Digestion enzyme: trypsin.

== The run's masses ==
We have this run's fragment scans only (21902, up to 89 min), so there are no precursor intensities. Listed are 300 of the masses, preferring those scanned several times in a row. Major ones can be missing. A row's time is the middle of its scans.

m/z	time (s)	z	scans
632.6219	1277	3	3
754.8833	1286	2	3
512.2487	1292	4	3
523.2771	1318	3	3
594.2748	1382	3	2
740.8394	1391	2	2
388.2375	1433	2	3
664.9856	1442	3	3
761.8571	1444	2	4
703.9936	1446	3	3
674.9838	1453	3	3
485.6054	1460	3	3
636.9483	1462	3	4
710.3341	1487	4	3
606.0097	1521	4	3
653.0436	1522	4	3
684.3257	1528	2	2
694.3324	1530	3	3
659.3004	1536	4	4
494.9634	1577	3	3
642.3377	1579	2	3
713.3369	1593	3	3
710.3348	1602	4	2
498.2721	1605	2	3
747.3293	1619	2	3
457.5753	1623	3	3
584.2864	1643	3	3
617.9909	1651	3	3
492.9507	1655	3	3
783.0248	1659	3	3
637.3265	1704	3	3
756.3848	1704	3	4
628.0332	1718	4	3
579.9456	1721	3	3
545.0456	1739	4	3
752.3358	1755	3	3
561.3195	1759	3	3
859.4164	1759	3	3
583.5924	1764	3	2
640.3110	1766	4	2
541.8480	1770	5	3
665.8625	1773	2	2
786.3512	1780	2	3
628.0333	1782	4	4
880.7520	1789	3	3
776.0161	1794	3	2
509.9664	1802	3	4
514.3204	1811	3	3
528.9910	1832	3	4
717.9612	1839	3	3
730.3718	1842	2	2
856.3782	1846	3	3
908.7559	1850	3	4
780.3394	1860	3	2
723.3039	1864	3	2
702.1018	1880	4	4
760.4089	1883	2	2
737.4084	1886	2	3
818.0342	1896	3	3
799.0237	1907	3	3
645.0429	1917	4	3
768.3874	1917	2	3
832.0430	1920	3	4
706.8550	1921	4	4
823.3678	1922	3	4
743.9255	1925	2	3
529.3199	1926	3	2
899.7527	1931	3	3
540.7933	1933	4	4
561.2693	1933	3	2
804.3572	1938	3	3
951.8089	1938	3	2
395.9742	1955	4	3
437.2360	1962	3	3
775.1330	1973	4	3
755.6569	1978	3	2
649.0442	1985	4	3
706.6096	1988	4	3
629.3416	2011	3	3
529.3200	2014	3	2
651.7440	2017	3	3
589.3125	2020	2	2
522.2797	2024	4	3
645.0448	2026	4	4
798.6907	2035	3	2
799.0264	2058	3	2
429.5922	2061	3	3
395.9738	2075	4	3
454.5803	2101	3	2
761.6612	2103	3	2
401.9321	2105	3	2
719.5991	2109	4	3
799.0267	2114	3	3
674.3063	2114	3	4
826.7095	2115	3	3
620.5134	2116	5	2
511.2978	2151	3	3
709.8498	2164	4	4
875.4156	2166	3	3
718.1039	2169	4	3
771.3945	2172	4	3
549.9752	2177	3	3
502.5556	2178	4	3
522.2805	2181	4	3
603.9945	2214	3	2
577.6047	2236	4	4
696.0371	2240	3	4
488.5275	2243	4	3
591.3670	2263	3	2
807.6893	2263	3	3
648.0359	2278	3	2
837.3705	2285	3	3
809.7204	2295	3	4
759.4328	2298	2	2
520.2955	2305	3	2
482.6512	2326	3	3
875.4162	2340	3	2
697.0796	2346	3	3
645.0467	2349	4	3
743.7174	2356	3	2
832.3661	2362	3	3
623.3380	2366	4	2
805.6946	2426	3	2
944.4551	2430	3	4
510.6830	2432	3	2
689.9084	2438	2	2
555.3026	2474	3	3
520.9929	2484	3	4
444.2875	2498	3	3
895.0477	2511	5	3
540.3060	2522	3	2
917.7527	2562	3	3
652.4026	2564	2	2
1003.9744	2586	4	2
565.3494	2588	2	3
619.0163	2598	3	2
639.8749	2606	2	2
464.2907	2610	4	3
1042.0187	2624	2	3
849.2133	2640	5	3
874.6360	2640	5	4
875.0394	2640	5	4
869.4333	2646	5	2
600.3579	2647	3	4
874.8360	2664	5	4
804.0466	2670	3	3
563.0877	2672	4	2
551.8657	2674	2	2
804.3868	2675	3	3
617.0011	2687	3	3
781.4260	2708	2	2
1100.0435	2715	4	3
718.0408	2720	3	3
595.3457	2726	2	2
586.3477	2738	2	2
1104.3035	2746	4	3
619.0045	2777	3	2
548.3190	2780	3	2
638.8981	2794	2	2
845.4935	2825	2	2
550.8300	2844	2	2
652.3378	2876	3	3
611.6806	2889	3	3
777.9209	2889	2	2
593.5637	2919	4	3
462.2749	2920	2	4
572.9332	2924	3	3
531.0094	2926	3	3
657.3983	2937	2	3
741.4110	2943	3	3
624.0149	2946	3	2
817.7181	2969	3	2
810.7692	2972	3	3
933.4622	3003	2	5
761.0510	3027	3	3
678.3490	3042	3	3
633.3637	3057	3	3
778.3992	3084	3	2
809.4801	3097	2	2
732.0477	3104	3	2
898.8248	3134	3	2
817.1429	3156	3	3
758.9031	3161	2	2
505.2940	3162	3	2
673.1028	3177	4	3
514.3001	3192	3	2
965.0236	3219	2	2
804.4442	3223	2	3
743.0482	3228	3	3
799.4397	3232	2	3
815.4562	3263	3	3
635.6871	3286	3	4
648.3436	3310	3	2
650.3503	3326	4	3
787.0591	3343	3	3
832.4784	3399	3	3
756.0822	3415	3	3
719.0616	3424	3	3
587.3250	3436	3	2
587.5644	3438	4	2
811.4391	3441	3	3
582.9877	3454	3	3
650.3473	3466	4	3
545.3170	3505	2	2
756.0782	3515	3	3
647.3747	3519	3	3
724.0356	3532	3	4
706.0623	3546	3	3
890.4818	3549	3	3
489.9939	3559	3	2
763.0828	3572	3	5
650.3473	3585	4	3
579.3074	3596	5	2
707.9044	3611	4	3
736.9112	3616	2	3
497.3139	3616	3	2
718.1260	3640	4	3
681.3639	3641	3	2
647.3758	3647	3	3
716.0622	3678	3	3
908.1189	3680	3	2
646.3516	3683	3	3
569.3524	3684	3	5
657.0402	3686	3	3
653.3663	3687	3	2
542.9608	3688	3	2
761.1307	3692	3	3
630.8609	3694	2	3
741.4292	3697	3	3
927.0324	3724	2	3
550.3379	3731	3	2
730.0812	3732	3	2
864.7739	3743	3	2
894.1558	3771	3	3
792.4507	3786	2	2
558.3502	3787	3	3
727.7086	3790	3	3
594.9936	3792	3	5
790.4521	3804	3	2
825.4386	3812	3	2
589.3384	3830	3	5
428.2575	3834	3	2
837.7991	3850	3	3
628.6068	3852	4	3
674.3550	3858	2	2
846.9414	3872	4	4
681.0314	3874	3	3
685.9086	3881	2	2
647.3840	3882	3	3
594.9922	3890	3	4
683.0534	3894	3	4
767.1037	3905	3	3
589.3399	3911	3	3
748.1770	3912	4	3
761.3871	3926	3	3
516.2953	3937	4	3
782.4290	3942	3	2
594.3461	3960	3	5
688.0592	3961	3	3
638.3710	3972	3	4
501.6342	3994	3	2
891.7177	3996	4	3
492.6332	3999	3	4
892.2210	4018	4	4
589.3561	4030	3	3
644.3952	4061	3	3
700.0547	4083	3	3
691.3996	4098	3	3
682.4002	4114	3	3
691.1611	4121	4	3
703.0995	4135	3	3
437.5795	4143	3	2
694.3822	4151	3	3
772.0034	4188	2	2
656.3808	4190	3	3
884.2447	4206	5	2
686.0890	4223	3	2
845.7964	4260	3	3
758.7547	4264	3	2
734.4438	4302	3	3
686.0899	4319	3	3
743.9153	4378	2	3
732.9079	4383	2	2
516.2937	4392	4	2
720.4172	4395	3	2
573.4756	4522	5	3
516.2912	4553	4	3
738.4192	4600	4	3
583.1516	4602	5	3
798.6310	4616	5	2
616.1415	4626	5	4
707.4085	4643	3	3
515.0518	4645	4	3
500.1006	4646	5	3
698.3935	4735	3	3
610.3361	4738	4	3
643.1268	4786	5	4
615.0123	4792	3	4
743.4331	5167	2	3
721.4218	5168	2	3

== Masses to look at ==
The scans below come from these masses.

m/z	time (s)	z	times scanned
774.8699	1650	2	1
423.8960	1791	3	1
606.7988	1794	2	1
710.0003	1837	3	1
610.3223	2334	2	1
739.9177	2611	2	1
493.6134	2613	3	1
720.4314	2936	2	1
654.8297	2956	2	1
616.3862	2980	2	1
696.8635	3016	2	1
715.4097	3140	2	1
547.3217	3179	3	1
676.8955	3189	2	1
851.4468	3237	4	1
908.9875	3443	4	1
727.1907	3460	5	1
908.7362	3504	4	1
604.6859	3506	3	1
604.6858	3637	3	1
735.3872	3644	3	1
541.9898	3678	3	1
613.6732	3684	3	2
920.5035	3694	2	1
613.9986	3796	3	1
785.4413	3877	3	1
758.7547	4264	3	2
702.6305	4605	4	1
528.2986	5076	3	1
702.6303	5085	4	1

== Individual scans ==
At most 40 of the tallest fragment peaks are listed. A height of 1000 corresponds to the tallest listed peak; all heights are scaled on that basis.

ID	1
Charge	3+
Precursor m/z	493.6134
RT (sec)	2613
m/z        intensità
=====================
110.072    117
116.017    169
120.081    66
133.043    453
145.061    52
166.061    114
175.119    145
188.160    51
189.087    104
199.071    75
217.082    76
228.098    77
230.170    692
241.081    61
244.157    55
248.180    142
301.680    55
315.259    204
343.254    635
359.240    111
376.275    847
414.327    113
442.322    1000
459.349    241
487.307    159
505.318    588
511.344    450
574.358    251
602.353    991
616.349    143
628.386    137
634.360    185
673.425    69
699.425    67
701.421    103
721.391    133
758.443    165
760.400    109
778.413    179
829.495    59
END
Labelled peaks: 376.275 y1, 505.318 y2, 634.360 y3, 721.391 y4, 778.413 y5, 343.254 b1, 442.322 b2, 602.353 b3, 701.421 b4, 758.443 b5, 487.307 y2-H2O, 244.157 y2-H2O++, 616.349 y3-H2O, 760.400 y5-H2O, 315.259 a1, 414.327 a2, 574.358 a3, 673.425 a4, 145.061 GS internal, 189.087 SE-CO internal, 199.071 SE-H2O internal, 217.082 SE internal, 133.043 imm. C(cam), 230.170 cleaved tag
Suggested sequence: [TMT6plex]-LVC[Carbamidomethyl]VGSEEK[TMT6plex], 99%

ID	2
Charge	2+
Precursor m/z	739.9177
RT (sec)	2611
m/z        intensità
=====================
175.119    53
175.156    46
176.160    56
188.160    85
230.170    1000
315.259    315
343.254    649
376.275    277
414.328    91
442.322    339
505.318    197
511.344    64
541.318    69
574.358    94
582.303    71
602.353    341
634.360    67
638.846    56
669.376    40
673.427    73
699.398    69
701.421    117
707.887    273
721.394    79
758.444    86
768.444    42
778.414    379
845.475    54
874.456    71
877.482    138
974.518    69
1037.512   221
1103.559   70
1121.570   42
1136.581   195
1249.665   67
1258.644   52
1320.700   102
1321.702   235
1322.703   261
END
Same neutral mass as scan 1, at another charge and at about the same time. Shared peaks include that scan's b3, b4, b5, y1, y2, y3, y4 and y5.
Labelled peaks: 376.275 y1, 505.318 y2, 634.360 y3, 721.394 y4, 778.414 y5, 877.482 y6, 1037.512 y7, 1136.581 y8, 343.254 b1, 442.322 b2, 602.353 b3, 701.421 b4, 758.444 b5, 845.475 b6, 974.518 b7, 1103.559 b8, 315.259 a1, 414.328 a2, 574.358 a3, 673.427 a4, 230.170 cleaved tag
Suggested sequence: [TMT6plex]-LVC[Carbamidomethyl]VGSEEK[TMT6plex], 99%

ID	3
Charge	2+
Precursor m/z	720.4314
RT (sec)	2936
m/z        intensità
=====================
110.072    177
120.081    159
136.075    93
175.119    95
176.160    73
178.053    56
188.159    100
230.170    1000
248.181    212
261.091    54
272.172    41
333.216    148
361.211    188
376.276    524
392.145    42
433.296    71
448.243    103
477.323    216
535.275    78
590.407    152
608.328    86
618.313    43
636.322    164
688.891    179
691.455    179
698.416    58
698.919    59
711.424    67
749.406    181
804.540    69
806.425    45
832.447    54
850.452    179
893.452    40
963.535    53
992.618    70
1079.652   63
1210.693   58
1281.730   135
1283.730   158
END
Labelled peaks: 376.276 y1, 477.323 y2, 590.407 y3, 691.455 y4, 804.540 y5, 992.618 y7, 1079.652 y8, 361.211 b1, 448.243 b2, 535.275 b3, 636.322 b4, 749.406 b5, 850.452 b6, 963.535 b7, 618.313 b4-H2O, 832.447 b6-H2O, 333.216 a1, 608.328 a4, 711.424 precursor-H2O++, 230.170 cleaved tag
Suggested sequence: [TMT6plex]-MSSTLTLTK[TMT6plex], 99%

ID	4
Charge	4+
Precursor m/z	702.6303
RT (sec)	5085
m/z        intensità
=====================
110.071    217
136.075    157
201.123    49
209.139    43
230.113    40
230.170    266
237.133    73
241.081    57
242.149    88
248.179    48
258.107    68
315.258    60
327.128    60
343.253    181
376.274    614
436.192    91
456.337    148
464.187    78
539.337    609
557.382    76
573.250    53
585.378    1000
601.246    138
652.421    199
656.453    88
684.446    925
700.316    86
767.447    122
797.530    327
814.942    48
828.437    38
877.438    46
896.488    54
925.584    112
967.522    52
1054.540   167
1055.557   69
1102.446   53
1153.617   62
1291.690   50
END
Labelled peaks: 376.274 y1, 539.337 y2, 652.421 y3, 767.447 y4, 896.488 y5, 967.522 y6, 1153.617 y8, 877.438 y13++, 343.253 b1, 456.337 b2, 585.378 b3, 684.446 b4, 797.530 b5, 925.584 b6, 315.258 a1, 557.382 a3, 656.453 a4, 209.139 HV-CO internal, 230.113 QE-CO internal, 237.133 HV internal, 242.149 LQ internal, 258.107 QE internal, 327.128 PDN internal, 464.187 PDNH internal, 601.246 PDNHH internal, 700.316 PDNHHV internal, 110.071 imm. H, 136.075 imm. Y, 230.170 cleaved tag
Suggested sequence: [TMT6plex]-ILEVLQEPDNHHVSAEDLYK[TMT6plex], 99%

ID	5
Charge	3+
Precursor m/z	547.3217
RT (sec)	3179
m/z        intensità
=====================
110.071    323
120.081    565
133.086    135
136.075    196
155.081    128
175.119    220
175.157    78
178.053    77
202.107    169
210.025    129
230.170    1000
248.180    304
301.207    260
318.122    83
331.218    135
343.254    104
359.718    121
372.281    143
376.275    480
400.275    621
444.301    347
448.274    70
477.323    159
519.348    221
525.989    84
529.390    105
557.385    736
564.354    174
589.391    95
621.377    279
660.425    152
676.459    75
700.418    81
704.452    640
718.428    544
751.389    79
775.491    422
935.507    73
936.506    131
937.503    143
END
Labelled peaks: 376.275 y1, 477.323 y2, 564.354 y3, 621.377 y4, 718.428 y5, 359.718 y5++, 936.506 y7, 331.218 b1, 444.301 b2, 557.385 b3, 704.452 b4, 775.491 b5, 700.418 y5-H2O, 529.390 a3, 676.459 a4, 525.989 precursor-CH4SO+++, 155.081 PG internal, 120.081 imm. F, 230.170 cleaved tag, 937.503 y7 M+1
Suggested sequence: [TMT6plex]-TLIFAM[Oxidation]PGSTK[TMT6plex], 99%

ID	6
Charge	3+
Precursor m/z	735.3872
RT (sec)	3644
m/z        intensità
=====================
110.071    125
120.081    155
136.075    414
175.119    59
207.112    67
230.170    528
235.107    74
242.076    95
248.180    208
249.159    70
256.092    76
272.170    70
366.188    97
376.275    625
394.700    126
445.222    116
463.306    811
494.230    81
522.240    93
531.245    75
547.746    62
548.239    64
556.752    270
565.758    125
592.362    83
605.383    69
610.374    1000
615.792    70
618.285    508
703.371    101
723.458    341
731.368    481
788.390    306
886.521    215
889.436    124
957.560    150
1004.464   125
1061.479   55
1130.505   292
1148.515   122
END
Labelled peaks: 376.275 y1, 463.306 y2, 610.374 y3, 723.458 y4, 886.521 y5, 957.560 y6, 618.285 b4, 731.368 b5, 788.390 b6, 889.436 b7, 1004.464 b8, 1061.479 b9, 1148.515 b10, 592.362 y3-H2O, 1130.505 b10-H2O, 703.371 a5, 207.112 AY-CO internal, 235.107 AY internal, 120.081 imm. F, 136.075 imm. Y, 230.170 cleaved tag
Suggested sequence: [TMT6plex]-C[Carbamidomethyl]GGNLGTDGSVAYLFSK[TMT6plex], 99%

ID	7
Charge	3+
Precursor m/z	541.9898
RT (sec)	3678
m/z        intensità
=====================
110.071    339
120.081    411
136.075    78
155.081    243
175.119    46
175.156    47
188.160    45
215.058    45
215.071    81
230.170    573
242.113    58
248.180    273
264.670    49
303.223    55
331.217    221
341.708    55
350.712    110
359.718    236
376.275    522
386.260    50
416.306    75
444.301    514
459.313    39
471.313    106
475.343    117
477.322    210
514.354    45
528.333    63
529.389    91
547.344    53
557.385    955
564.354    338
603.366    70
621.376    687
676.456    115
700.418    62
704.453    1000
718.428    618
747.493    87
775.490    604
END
Compared with scan 5, the neutral mass is about 16.00 Da lighter. Recurring here: that scan's b4, b5, y1, y2, y3, y4, y5 and y5++.
Labelled peaks: 376.275 y1, 477.322 y2, 564.354 y3, 621.376 y4, 718.428 y5, 359.718 y5++, 331.217 b1, 444.301 b2, 557.385 b3, 704.453 b4, 775.490 b5, 459.313 y2-H2O, 603.366 y4-H2O, 700.418 y5-H2O, 350.712 y5-H2O++, 303.223 a1, 416.306 a2, 529.389 a3, 676.456 a4, 747.493 a5, 155.081 PG internal, 242.113 PGS internal, 120.081 imm. F, 230.170 cleaved tag
Suggested sequence: [TMT6plex]-TLIFAMPGSTK[TMT6plex], 99%

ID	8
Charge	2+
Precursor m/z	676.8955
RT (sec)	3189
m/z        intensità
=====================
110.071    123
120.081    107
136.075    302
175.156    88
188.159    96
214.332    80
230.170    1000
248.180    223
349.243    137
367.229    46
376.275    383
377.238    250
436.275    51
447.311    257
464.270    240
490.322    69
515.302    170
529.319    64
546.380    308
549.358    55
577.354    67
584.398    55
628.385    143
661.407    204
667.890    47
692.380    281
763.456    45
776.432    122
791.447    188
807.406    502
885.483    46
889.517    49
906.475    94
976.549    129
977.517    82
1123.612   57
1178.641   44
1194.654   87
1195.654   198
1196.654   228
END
Labelled peaks: 376.275 y1, 447.311 y2, 546.380 y3, 661.407 y4, 776.432 y5, 889.517 y6, 976.549 y7, 377.238 b1, 464.270 b2, 577.354 b3, 692.380 b4, 807.406 b5, 906.475 b6, 977.517 b7, 349.243 a1, 436.275 a2, 549.358 a3, 667.890 precursor-H2O++, 120.081 imm. F, 230.170 cleaved tag
Suggested sequence: [TMT6plex]-FSIDDVAK[TMT6plex], 99%

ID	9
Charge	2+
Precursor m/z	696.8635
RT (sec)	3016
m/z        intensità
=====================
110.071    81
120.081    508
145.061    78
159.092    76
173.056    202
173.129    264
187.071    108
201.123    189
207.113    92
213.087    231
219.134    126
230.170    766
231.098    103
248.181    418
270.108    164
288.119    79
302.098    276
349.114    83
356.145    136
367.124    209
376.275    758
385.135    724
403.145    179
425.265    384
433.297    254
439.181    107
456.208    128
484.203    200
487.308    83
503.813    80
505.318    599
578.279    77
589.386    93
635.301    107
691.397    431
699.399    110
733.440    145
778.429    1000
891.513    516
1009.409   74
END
Labelled peaks: 376.275 y1, 505.318 y2, 691.397 y3, 778.429 y4, 891.513 y5, 173.056 b2, 302.098 b3, 403.145 b4, 487.308 y2-H2O, 385.135 b4-H2O, 484.203 b5-H2O, 145.061 a2, 173.129 TV-CO internal, 187.071 GE internal, 201.123 TV internal, 213.087 ET-H2O internal, 231.098 ET internal, 270.108 GET-H2O internal, 288.119 GET internal, 159.092 imm. W, 230.170 cleaved tag
Suggested sequence: DGETVISWEK[TMT6plex], 99%

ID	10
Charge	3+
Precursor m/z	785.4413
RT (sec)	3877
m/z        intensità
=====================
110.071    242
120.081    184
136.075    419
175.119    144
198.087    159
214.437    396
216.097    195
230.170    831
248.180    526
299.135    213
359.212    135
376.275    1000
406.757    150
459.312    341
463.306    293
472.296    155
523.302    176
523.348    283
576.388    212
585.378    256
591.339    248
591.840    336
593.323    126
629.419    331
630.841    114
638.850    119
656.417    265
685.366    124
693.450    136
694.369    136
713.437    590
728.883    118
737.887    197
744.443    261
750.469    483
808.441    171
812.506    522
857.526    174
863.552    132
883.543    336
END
Labelled peaks: 376.275 y1, 808.441 y5, 359.212 b1, 472.296 b2, 585.378 b3, 656.417 b4, 713.437 b5, 812.506 b6, 883.543 b7, 459.312 y2-CH4SO, 629.419 y4-CH4SO, 744.443 y5-CH4SO, 857.526 y6-CH4SO, 136.075 imm. Y, 230.170 cleaved tag
Suggested sequence: [TMT6plex]-ELLAGVATNTAYLDGLM[Oxidation]K[TMT6plex], 99%

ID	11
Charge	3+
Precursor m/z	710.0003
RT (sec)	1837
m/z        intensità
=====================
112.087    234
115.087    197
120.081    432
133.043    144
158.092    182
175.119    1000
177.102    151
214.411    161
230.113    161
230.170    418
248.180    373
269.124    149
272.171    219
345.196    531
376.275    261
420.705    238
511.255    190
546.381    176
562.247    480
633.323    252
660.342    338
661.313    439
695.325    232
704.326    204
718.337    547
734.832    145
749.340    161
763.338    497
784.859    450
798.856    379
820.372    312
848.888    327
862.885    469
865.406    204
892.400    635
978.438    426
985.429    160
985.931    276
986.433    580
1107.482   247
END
Labelled peaks: 175.119 y1, 660.342 y6, 820.372 y7, 978.438 y9, 1107.482 y10, 892.400 y16++, 345.196 b1, 562.247 b3, 661.313 b4, 718.337 b5, 865.406 b6, 511.255 b7++, 734.832 b11++, 763.338 b12++, 798.856 b13++, 862.885 b14++, 158.092 y1-NH3, 633.323 a4, 704.326 precursor-NH3+++, 230.113 QT internal, 112.087 imm. R-NH3, 120.081 imm. F, 133.043 imm. C(cam), 230.170 cleaved tag
Suggested sequence: [TMT6plex]-DC[Carbamidomethyl]GVGFREGTC[Carbamidomethyl]GAQTQR, 99%

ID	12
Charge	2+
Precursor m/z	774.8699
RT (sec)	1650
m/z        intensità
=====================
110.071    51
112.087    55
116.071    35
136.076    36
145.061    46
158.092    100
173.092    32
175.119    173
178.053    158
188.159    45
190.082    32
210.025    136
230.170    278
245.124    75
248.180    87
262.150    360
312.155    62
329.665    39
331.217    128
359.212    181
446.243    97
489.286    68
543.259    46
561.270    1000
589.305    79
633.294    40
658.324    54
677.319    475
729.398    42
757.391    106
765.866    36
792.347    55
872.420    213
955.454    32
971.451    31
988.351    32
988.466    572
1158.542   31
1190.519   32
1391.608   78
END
Labelled peaks: 175.119 y1, 262.150 y2, 677.319 y6, 792.347 y7, 988.466 y9, 1190.519 y11, 359.212 b1, 446.243 b2, 561.270 b3, 658.324 b4, 757.391 b5, 872.420 b6, 1158.542 b9, 158.092 y1-NH3, 245.124 y2-NH3, 543.259 b3-H2O, 955.454 b7-H2O, 331.217 a1, 729.398 a5, 765.866 precursor-H2O++, 312.155 DPV internal, 112.087 imm. R-NH3, 230.170 cleaved tag
Suggested sequence: [TMT6plex]-ESDPVDTNAESR, 99%

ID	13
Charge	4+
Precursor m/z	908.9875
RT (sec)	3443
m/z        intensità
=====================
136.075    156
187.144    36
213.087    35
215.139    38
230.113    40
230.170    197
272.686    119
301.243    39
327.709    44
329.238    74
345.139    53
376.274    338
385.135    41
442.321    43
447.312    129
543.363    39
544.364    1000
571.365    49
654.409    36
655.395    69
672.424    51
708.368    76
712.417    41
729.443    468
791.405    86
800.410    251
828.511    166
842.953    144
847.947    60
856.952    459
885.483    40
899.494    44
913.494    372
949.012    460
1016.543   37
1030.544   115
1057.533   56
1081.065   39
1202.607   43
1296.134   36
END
Labelled peaks: 376.274 y1, 447.312 y2, 544.364 y3, 272.686 y3++, 672.424 y4, 729.443 y5, 828.511 y6, 329.238 b1, 442.321 b2, 571.365 b3, 885.483 b6, 1057.533 b8, 708.368 b11++, 800.410 b13++, 856.952 b14++, 913.494 b15++, 949.012 b16++, 1030.544 b17++, 1081.065 b18++, 1202.607 b20++, 654.409 y4-H2O, 655.395 y4-NH3, 712.417 y5-NH3, 791.405 b13-H2O++, 847.947 b14-H2O++, 301.243 a1, 543.363 a3, 187.144 TL-CO internal, 215.139 TL internal, 230.113 TQ internal, 345.139 TQD internal, 136.075 imm. Y, 230.170 cleaved tag
Suggested sequence: [TMT6plex]-VLENAEGDRTTPSIIAYTQDGETLVGQPAK[TMT6plex] selected as M+1, 99%

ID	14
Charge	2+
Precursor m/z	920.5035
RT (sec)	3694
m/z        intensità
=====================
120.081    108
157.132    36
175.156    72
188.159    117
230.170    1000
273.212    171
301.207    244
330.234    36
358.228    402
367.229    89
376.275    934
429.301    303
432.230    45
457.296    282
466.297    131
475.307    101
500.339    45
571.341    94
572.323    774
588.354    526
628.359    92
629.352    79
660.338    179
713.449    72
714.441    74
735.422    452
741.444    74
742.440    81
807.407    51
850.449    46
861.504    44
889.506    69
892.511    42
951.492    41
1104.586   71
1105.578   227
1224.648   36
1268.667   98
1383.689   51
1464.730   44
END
Labelled peaks: 376.275 y1, 588.354 y3, 735.422 y4, 850.449 y5, 951.492 y6, 1268.667 y9, 1383.689 y10, 301.207 b1, 358.228 b2, 457.296 b3, 572.323 b4, 1105.578 b9, 1464.730 b12, 273.212 a1, 330.234 a2, 429.301 a3, 120.081 imm. F, 230.170 cleaved tag
Suggested sequence: [TMT6plex]-AGVN[Deamidated]GLFTDFPDK[TMT6plex], 90%

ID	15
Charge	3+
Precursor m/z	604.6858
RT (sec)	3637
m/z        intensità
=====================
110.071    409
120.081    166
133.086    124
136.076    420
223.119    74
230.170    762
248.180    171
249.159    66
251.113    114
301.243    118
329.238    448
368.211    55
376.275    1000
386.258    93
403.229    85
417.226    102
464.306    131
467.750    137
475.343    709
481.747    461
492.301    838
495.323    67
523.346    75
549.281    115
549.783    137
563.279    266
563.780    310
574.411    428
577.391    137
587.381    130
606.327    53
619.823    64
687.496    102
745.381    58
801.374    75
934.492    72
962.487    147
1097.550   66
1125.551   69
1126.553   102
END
Labelled peaks: 376.275 y1, 475.343 y2, 574.411 y3, 687.496 y4, 417.226 b6++, 962.487 b7, 481.747 b7++, 1125.551 b8, 563.279 b8++, 619.823 b9++, 745.381 b5-NH3, 934.492 a7, 1097.550 a8, 120.081 imm. F, 136.076 imm. Y, 230.170 cleaved tag, 563.780 b8++ M+1
Suggested sequence: [TMT6plex]-RDGGFAEYIVVK[TMT6plex], 99%

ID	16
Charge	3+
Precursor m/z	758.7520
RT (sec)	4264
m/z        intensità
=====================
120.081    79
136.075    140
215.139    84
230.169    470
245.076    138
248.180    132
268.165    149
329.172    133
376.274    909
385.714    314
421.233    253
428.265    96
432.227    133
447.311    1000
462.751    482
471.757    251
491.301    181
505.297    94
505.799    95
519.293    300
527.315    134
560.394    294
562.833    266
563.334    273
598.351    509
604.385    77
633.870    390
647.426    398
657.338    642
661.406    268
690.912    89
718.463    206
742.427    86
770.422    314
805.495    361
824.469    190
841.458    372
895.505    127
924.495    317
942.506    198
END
Labelled peaks: 376.274 y1, 447.311 y2, 560.394 y3, 647.426 y4, 718.463 y5, 805.495 y6, 432.227 b2, 657.338 b4, 770.422 b5, 841.458 b6, 942.506 b7, 924.495 b7-H2O, 742.427 a5, 215.139 TL internal, 245.076 DE internal, 230.169 cleaved tag
Suggested sequence: [TMT6plex]-DSPQLATLADEVSASLAK[TMT6plex], 90%

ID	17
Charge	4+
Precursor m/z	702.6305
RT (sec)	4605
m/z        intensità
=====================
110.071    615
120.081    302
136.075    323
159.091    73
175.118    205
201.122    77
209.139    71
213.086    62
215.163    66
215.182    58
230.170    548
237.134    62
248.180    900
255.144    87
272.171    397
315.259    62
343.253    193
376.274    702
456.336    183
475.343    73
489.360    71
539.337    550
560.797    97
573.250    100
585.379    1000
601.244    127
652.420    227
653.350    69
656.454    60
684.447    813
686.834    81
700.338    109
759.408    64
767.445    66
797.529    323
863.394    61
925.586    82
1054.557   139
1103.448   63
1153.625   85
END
The same precursor as scan 4, but 8 min earlier. Recurring here: scan 4's b4, b5, b6, y1, y2, y3, y4 and y8.
Labelled peaks: 376.274 y1, 539.337 y2, 652.420 y3, 767.445 y4, 1054.557 y7, 1153.625 y8, 343.253 b1, 456.336 b2, 585.379 b3, 684.447 b4, 797.529 b5, 925.586 b6, 759.408 b11++, 315.259 a1, 656.454 a4, 209.139 HV-CO internal, 213.086 PD internal, 237.134 HV internal, 601.244 PDNHH internal, 110.071 imm. H, 136.075 imm. Y, 230.170 cleaved tag
Suggested sequence: [TMT6plex]-ILEVLQEPDNHHVSAEDLYK[TMT6plex], 99%

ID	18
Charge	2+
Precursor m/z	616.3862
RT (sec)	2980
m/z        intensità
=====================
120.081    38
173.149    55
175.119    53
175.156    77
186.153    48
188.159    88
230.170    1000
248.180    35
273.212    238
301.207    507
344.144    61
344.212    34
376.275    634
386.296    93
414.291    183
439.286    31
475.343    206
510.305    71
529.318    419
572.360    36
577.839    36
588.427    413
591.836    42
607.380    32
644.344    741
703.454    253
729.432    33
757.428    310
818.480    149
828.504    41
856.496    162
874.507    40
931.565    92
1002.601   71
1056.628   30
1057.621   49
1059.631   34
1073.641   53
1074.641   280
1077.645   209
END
Labelled peaks: 376.275 y1, 475.343 y2, 588.427 y3, 703.454 y4, 818.480 y5, 931.565 y6, 301.207 b1, 414.291 b2, 529.318 b3, 644.344 b4, 757.428 b5, 856.496 b6, 273.212 a1, 386.296 a2, 729.432 a5, 828.504 a6, 607.380 precursor-H2O++, 344.144 IDD internal, 230.170 cleaved tag
Suggested sequence: [TMT6plex]-AIDDLVK[TMT6plex], 99%

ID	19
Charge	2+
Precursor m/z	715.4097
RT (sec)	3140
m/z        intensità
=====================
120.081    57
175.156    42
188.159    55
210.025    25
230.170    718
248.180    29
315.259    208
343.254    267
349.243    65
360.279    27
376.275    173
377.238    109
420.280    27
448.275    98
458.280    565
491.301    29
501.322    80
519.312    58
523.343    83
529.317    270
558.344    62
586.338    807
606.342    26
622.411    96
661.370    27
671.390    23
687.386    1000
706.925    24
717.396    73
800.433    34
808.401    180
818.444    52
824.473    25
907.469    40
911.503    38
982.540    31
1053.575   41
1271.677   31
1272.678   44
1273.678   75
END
Labelled peaks: 376.275 y1, 523.343 y2, 622.411 y3, 824.473 y5, 911.503 y6, 982.540 y7, 1053.575 y8, 377.238 b1, 448.275 b2, 519.312 b3, 606.342 b4, 808.401 b6, 907.469 b7, 349.243 a1, 420.280 a2, 120.081 imm. F, 230.170 cleaved tag
Suggested sequence: [TMT6plex]-FAASSDVFK[TMT6plex], 99%

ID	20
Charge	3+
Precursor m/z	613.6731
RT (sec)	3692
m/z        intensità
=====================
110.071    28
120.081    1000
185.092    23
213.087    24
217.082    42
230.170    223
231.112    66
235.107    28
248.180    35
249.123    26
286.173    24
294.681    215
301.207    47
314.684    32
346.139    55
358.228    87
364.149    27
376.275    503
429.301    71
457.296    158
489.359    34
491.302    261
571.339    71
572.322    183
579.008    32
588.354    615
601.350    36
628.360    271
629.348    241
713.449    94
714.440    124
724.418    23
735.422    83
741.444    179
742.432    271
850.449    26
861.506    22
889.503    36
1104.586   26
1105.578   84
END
Relative to scan 14, the neutral mass is about 0.99 Da lighter. The peaks in common include that scan's b1, b2, b3, y1, y3, y4 and y5. Shifted by that mass: scan 14's b4 to 571.339, b9 to 1104.586.
Labelled peaks: 376.275 y1, 491.302 y2, 588.354 y3, 294.681 y3++, 735.422 y4, 850.449 y5, 301.207 b1, 358.228 b2, 457.296 b3, 571.339 b4, 628.360 b5, 741.444 b6, 1104.586 b9, 724.418 b6-NH3, 429.301 a3, 713.449 a6, 185.092 PD-CO internal, 213.087 PD internal, 217.082 TD internal, 231.112 FT-H2O internal, 249.123 FT internal, 346.139 FTD-H2O internal, 364.149 FTD internal, 120.081 imm. F, 230.170 cleaved tag
Suggested sequence: [TMT6plex]-AGVNGLFTDFPDK[TMT6plex], 99%

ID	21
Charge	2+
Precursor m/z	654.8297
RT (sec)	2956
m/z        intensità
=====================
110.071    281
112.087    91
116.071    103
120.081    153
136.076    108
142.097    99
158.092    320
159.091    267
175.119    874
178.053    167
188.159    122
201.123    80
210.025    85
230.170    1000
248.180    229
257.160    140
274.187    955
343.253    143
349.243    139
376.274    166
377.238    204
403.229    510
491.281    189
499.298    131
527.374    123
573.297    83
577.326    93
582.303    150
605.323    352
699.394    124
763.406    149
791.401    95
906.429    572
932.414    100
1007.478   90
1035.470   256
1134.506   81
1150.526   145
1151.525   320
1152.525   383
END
Labelled peaks: 175.119 y1, 274.187 y2, 403.229 y3, 932.414 y7, 377.238 b1, 491.281 b2, 605.323 b3, 791.401 b4, 906.429 b5, 1035.470 b6, 158.092 y1-NH3, 257.160 y2-NH3, 349.243 a1, 577.326 a3, 763.406 a4, 1007.478 a6, 112.087 imm. R-NH3, 120.081 imm. F, 159.091 imm. W, 230.170 cleaved tag
Suggested sequence: [TMT6plex]-FNNWDEVR, 99%

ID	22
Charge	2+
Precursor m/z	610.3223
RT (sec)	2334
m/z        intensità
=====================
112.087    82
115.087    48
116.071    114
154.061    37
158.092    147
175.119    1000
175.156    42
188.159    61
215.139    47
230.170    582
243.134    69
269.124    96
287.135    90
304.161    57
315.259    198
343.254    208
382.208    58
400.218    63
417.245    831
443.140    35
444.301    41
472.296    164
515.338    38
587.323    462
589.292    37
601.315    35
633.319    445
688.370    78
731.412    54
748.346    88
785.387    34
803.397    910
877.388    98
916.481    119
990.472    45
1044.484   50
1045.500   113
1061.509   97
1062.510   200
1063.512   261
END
Labelled peaks: 175.119 y1, 304.161 y2, 417.245 y3, 633.319 y5, 748.346 y6, 877.388 y7, 343.254 b1, 472.296 b2, 587.323 b3, 688.370 b4, 803.397 b5, 916.481 b6, 158.092 y1-NH3, 287.135 y2-NH3, 400.218 y3-NH3, 785.387 b5-H2O, 315.259 a1, 444.301 a2, 601.315 precursor-H2O++, 215.139 LE-CO internal, 243.134 LE internal, 112.087 imm. R-NH3, 230.170 cleaved tag
Suggested sequence: [TMT6plex]-IEDTDLER, 99%

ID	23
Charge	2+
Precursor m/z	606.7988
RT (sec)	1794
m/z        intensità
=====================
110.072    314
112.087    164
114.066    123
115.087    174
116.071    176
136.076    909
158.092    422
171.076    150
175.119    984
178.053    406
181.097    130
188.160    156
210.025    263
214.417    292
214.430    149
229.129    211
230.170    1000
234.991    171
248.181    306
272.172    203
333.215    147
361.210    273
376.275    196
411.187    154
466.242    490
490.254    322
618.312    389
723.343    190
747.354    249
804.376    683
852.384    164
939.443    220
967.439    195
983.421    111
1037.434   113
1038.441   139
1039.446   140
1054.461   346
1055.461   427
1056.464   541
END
Labelled peaks: 175.119 y1, 466.242 y4, 723.343 y6, 852.384 y7, 361.210 b1, 490.254 b2, 618.312 b3, 747.354 b4, 804.376 b5, 967.439 b6, 158.092 y1-NH3, 229.129 y2-NH3, 333.215 a1, 939.443 a6, 112.087 imm. R-NH3, 136.076 imm. Y, 230.170 cleaved tag
Suggested sequence: [TMT6plex]-MEQEGYAR, 99%

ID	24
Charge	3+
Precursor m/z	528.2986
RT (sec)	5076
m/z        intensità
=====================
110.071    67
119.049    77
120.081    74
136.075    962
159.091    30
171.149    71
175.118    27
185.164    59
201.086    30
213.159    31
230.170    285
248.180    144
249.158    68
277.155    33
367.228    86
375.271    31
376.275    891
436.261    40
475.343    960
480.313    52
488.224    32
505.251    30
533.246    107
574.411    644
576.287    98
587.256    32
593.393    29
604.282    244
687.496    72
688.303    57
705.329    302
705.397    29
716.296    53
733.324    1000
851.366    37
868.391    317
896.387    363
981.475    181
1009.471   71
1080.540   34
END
Relative to scan 15, this peptide measures about 229.16 Da lighter. Shared peaks include that scan's y1, y2, y3 and y4. Moved by the same mass: scan 15's b7 to 733.324, b8 to 896.387.
Labelled peaks: 376.275 y1, 475.343 y2, 574.411 y3, 687.496 y4, 533.246 b5, 604.282 b6, 733.324 b7, 896.387 b8, 1009.471 b9, 587.256 b6-NH3, 716.296 b7-NH3, 505.251 a5, 576.287 a6, 705.329 a7, 868.391 a8, 981.475 a9, 185.164 IV-CO internal, 201.086 AE internal, 213.159 IV internal, 249.158 YI-CO internal, 277.155 YI internal, 120.081 imm. F, 136.075 imm. Y, 230.170 cleaved tag
Suggested sequence: RDGGFAEYIVVK[TMT6plex], 99%

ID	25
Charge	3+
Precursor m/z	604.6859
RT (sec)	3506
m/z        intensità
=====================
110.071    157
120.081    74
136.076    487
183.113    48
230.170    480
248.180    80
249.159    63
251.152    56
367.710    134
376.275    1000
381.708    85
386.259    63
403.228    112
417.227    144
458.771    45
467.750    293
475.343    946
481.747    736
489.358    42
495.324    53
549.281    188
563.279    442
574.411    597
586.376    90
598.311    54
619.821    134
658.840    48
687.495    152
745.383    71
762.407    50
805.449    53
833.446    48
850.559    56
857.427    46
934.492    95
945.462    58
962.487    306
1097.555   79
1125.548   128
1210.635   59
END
Same precursor as scan 15, but 2 min earlier. The peaks in common include scan 15's b7++, b8, b8++, b9++, y1, y2, y3 and y4.
Labelled peaks: 376.275 y1, 475.343 y2, 574.411 y3, 687.495 y4, 850.559 y5, 251.152 b2++, 762.407 b5, 381.708 b5++, 833.446 b6, 417.227 b6++, 962.487 b7, 481.747 b7++, 1125.548 b8, 563.279 b8++, 619.821 b9++, 598.311 b4-NH3, 745.383 b5-NH3, 945.462 b7-NH3, 805.449 a6, 934.492 a7, 1097.555 a8, 120.081 imm. F, 136.076 imm. Y, 230.170 cleaved tag
Suggested sequence: [TMT6plex]-RDGGFAEYIVVK[TMT6plex], 99%

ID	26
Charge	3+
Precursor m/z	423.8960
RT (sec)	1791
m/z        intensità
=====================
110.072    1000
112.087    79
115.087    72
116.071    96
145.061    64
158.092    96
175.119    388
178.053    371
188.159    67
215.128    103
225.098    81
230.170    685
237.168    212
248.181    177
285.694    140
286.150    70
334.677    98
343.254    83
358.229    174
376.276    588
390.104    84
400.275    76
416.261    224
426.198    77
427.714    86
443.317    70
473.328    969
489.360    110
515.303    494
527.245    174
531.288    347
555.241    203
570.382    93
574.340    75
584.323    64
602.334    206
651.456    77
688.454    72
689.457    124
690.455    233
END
Labelled peaks: 175.119 y1, 416.261 y3, 531.288 y4, 334.677 y5++, 343.254 b1, 400.275 b2, 515.303 b3, 602.334 b4, 427.714 b6++, 158.092 y1-NH3, 286.150 y2-NH3, 584.323 b4-H2O, 574.340 a4, 110.072 imm. H, 112.087 imm. R-NH3, 230.170 cleaved tag
Suggested sequence: [TMT6plex]-LGDSHDLQR, 99%

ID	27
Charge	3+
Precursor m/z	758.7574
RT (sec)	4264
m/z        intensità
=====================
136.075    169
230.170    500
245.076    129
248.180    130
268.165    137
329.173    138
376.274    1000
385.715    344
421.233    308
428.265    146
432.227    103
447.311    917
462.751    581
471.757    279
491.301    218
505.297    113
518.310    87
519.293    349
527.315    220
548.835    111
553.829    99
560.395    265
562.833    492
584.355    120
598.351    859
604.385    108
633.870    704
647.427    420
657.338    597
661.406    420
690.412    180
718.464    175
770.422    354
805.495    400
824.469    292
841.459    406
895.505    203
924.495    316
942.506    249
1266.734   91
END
The same precursor as scan 16 and at about the same time. The peaks in common include scan 16's b6, b7, y1, y2, y3, y4, y5 and y6.
Labelled peaks: 376.274 y1, 447.311 y2, 560.395 y3, 647.427 y4, 718.464 y5, 805.495 y6, 432.227 b2, 657.338 b4, 770.422 b5, 841.459 b6, 942.506 b7, 924.495 b7-H2O, 245.076 DE internal, 230.170 cleaved tag
Suggested sequence: [TMT6plex]-DSPQLATLADEVSASLAK[TMT6plex], 99%

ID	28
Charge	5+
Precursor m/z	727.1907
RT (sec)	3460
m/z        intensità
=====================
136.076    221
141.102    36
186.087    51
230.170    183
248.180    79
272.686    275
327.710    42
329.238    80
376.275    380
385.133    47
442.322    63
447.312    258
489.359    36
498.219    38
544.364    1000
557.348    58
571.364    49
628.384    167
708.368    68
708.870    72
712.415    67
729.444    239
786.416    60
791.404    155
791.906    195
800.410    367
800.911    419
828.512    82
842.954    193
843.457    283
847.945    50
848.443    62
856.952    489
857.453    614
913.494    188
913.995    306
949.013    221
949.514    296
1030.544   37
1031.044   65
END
Labelled peaks: 376.275 y1, 447.312 y2, 544.364 y3, 272.686 y3++, 729.444 y5, 828.512 y6, 329.238 b1, 442.322 b2, 571.364 b3, 708.368 b11++, 800.410 b13++, 856.952 b14++, 913.494 b15++, 949.013 b16++, 1030.544 b17++, 712.415 y5-NH3, 791.404 b13-H2O++, 847.945 b14-H2O++, 848.443 b14-NH3++, 186.087 NA internal, 136.076 imm. Y, 230.170 cleaved tag, 708.870 b11++ M+1, 791.906 b13-H2O++ M+1, 800.911 b13++ M+1, 857.453 b14++ M+1, 913.995 b15++ M+1, 949.514 b16++ M+1, 1031.044 b17++ M+1
Suggested sequence: [TMT6plex]-VLENAEGDRTTPSIIAYTQDGETLVGQPAK[TMT6plex], 90%

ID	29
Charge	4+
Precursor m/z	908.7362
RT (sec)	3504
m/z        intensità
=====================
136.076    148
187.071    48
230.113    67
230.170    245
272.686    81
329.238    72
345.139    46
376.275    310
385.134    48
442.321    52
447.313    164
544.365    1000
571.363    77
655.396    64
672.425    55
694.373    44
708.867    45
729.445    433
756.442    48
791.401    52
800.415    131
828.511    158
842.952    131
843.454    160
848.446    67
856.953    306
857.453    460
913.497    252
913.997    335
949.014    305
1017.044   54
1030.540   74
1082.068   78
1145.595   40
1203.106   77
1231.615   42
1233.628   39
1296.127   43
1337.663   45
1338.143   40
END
Same neutral mass as scan 28, at another charge. Recurring here: that scan's b16++, b17++, y1, y2, y3, y3++, y5 and y6.
Labelled peaks: 376.275 y1, 447.313 y2, 544.365 y3, 272.686 y3++, 672.425 y4, 729.445 y5, 828.511 y6, 329.238 b1, 442.321 b2, 571.363 b3, 756.442 b5, 800.415 b13++, 856.953 b14++, 913.497 b15++, 949.014 b16++, 1030.540 b17++, 655.396 y4-NH3, 791.401 b13-H2O++, 848.446 b14-NH3++, 1337.663 b23-NH3++, 187.071 EG internal, 230.113 TQ internal, 345.139 TQD internal, 136.076 imm. Y, 230.170 cleaved tag, 857.453 b14++ M+1, 913.997 b15++ M+1
Suggested sequence: [TMT6plex]-VLENAEGDRTTPSIIAYTQDGETLVGQPAK[TMT6plex], 99%

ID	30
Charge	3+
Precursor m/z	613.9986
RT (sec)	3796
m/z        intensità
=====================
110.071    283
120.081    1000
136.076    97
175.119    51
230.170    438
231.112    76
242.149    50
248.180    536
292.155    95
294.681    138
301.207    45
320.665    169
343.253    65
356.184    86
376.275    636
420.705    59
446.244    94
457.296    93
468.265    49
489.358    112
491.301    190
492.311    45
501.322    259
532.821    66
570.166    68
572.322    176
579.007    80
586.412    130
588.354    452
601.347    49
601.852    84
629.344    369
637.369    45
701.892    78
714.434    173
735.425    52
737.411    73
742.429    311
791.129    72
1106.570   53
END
Same neutral mass as scan 14, in a different charge state, but 2 min later. Shared peaks include scan 14's b1, b3, b4, y1, y3 and y4.
Labelled peaks: 376.275 y1, 491.301 y2, 588.354 y3, 294.681 y3++, 735.425 y4, 301.207 b1, 457.296 b3, 572.322 b4, 629.344 b5, 742.429 b6, 601.347 a5, 714.434 a6, 120.081 imm. F, 230.170 cleaved tag
Suggested sequence: [TMT6plex]-AGVN[Deamidated]GLFTDFPDK[TMT6plex], 99%

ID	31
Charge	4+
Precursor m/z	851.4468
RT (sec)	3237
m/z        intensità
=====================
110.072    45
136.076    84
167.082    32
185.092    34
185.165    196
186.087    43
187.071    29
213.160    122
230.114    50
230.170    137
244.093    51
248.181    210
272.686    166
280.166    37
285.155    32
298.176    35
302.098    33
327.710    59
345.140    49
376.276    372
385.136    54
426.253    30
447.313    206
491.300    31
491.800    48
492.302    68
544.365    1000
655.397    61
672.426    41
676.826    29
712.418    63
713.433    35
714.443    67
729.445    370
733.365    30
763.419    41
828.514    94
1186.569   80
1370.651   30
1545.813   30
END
Against scan 29, this peptide measures about 229.16 Da lighter. Recurring here: that scan's y1, y2, y3, y3++, y4, y5 and y6. Shifted by that mass: scan 29's b2 to 213.160.
Labelled peaks: 376.276 y1, 447.313 y2, 544.365 y3, 272.686 y3++, 672.426 y4, 729.445 y5, 828.514 y6, 213.160 b2, 1186.569 b11, 1370.651 b13, 655.397 y4-NH3, 712.418 y5-NH3, 676.826 b13-H2O++, 733.365 b14-H2O++, 185.165 a2, 167.082 PS-H2O internal, 185.092 PS internal, 186.087 NA internal, 187.071 EG internal, 230.114 TQ internal, 244.093 EN internal, 280.166 PSI-H2O internal, 285.155 VGQ internal, 298.176 PSI internal, 302.098 EGD internal, 345.140 TQD internal, 136.076 imm. Y, 230.170 cleaved tag
Suggested sequence: VLENAEGDRTTPSIIAYTQDGETLVGQPAK[TMT6plex], 90%

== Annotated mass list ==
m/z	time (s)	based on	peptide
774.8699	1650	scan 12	[TMT6plex]-ESDPVDTNAESR
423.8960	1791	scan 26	[TMT6plex]-LGDSHDLQR
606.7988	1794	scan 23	[TMT6plex]-MEQEGYAR
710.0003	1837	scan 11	[TMT6plex]-DC[Carbamidomethyl]GVGFREGTC[Carbamidomethyl]GAQTQR
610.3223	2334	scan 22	[TMT6plex]-IEDTDLER
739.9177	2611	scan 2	[TMT6plex]-LVC[Carbamidomethyl]VGSEEK[TMT6plex]
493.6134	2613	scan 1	[TMT6plex]-LVC[Carbamidomethyl]VGSEEK[TMT6plex]
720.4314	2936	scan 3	[TMT6plex]-MSSTLTLTK[TMT6plex]
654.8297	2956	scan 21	[TMT6plex]-FNNWDEVR
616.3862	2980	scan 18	[TMT6plex]-AIDDLVK[TMT6plex]
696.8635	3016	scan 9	DGETVISWEK[TMT6plex]
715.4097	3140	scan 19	[TMT6plex]-FAASSDVFK[TMT6plex]
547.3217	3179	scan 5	[TMT6plex]-TLIFAM[Oxidation]PGSTK[TMT6plex]
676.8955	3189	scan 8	[TMT6plex]-FSIDDVAK[TMT6plex]
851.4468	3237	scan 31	VLENAEGDRTTPSIIAYTQDGETLVGQPAK[TMT6plex]
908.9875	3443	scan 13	[TMT6plex]-VLENAEGDRTTPSIIAYTQDGETLVGQPAK[TMT6plex] selected as M+1
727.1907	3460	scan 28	[TMT6plex]-VLENAEGDRTTPSIIAYTQDGETLVGQPAK[TMT6plex]
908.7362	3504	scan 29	[TMT6plex]-VLENAEGDRTTPSIIAYTQDGETLVGQPAK[TMT6plex]
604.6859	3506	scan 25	[TMT6plex]-RDGGFAEYIVVK[TMT6plex]
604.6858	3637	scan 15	[TMT6plex]-RDGGFAEYIVVK[TMT6plex]
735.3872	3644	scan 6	[TMT6plex]-C[Carbamidomethyl]GGNLGTDGSVAYLFSK[TMT6plex]
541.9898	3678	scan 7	[TMT6plex]-TLIFAMPGSTK[TMT6plex]
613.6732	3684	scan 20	[TMT6plex]-AGVNGLFTDFPDK[TMT6plex]
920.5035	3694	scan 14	[TMT6plex]-AGVN[Deamidated]GLFTDFPDK[TMT6plex]
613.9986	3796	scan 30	[TMT6plex]-AGVN[Deamidated]GLFTDFPDK[TMT6plex]
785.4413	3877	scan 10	[TMT6plex]-ELLAGVATNTAYLDGLM[Oxidation]K[TMT6plex]
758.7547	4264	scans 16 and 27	[TMT6plex]-DSPQLATLADEVSASLAK[TMT6plex]
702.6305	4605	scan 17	[TMT6plex]-ILEVLQEPDNHHVSAEDLYK[TMT6plex]
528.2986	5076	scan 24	RDGGFAEYIVVK[TMT6plex]
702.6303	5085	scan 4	[TMT6plex]-ILEVLQEPDNHHVSAEDLYK[TMT6plex]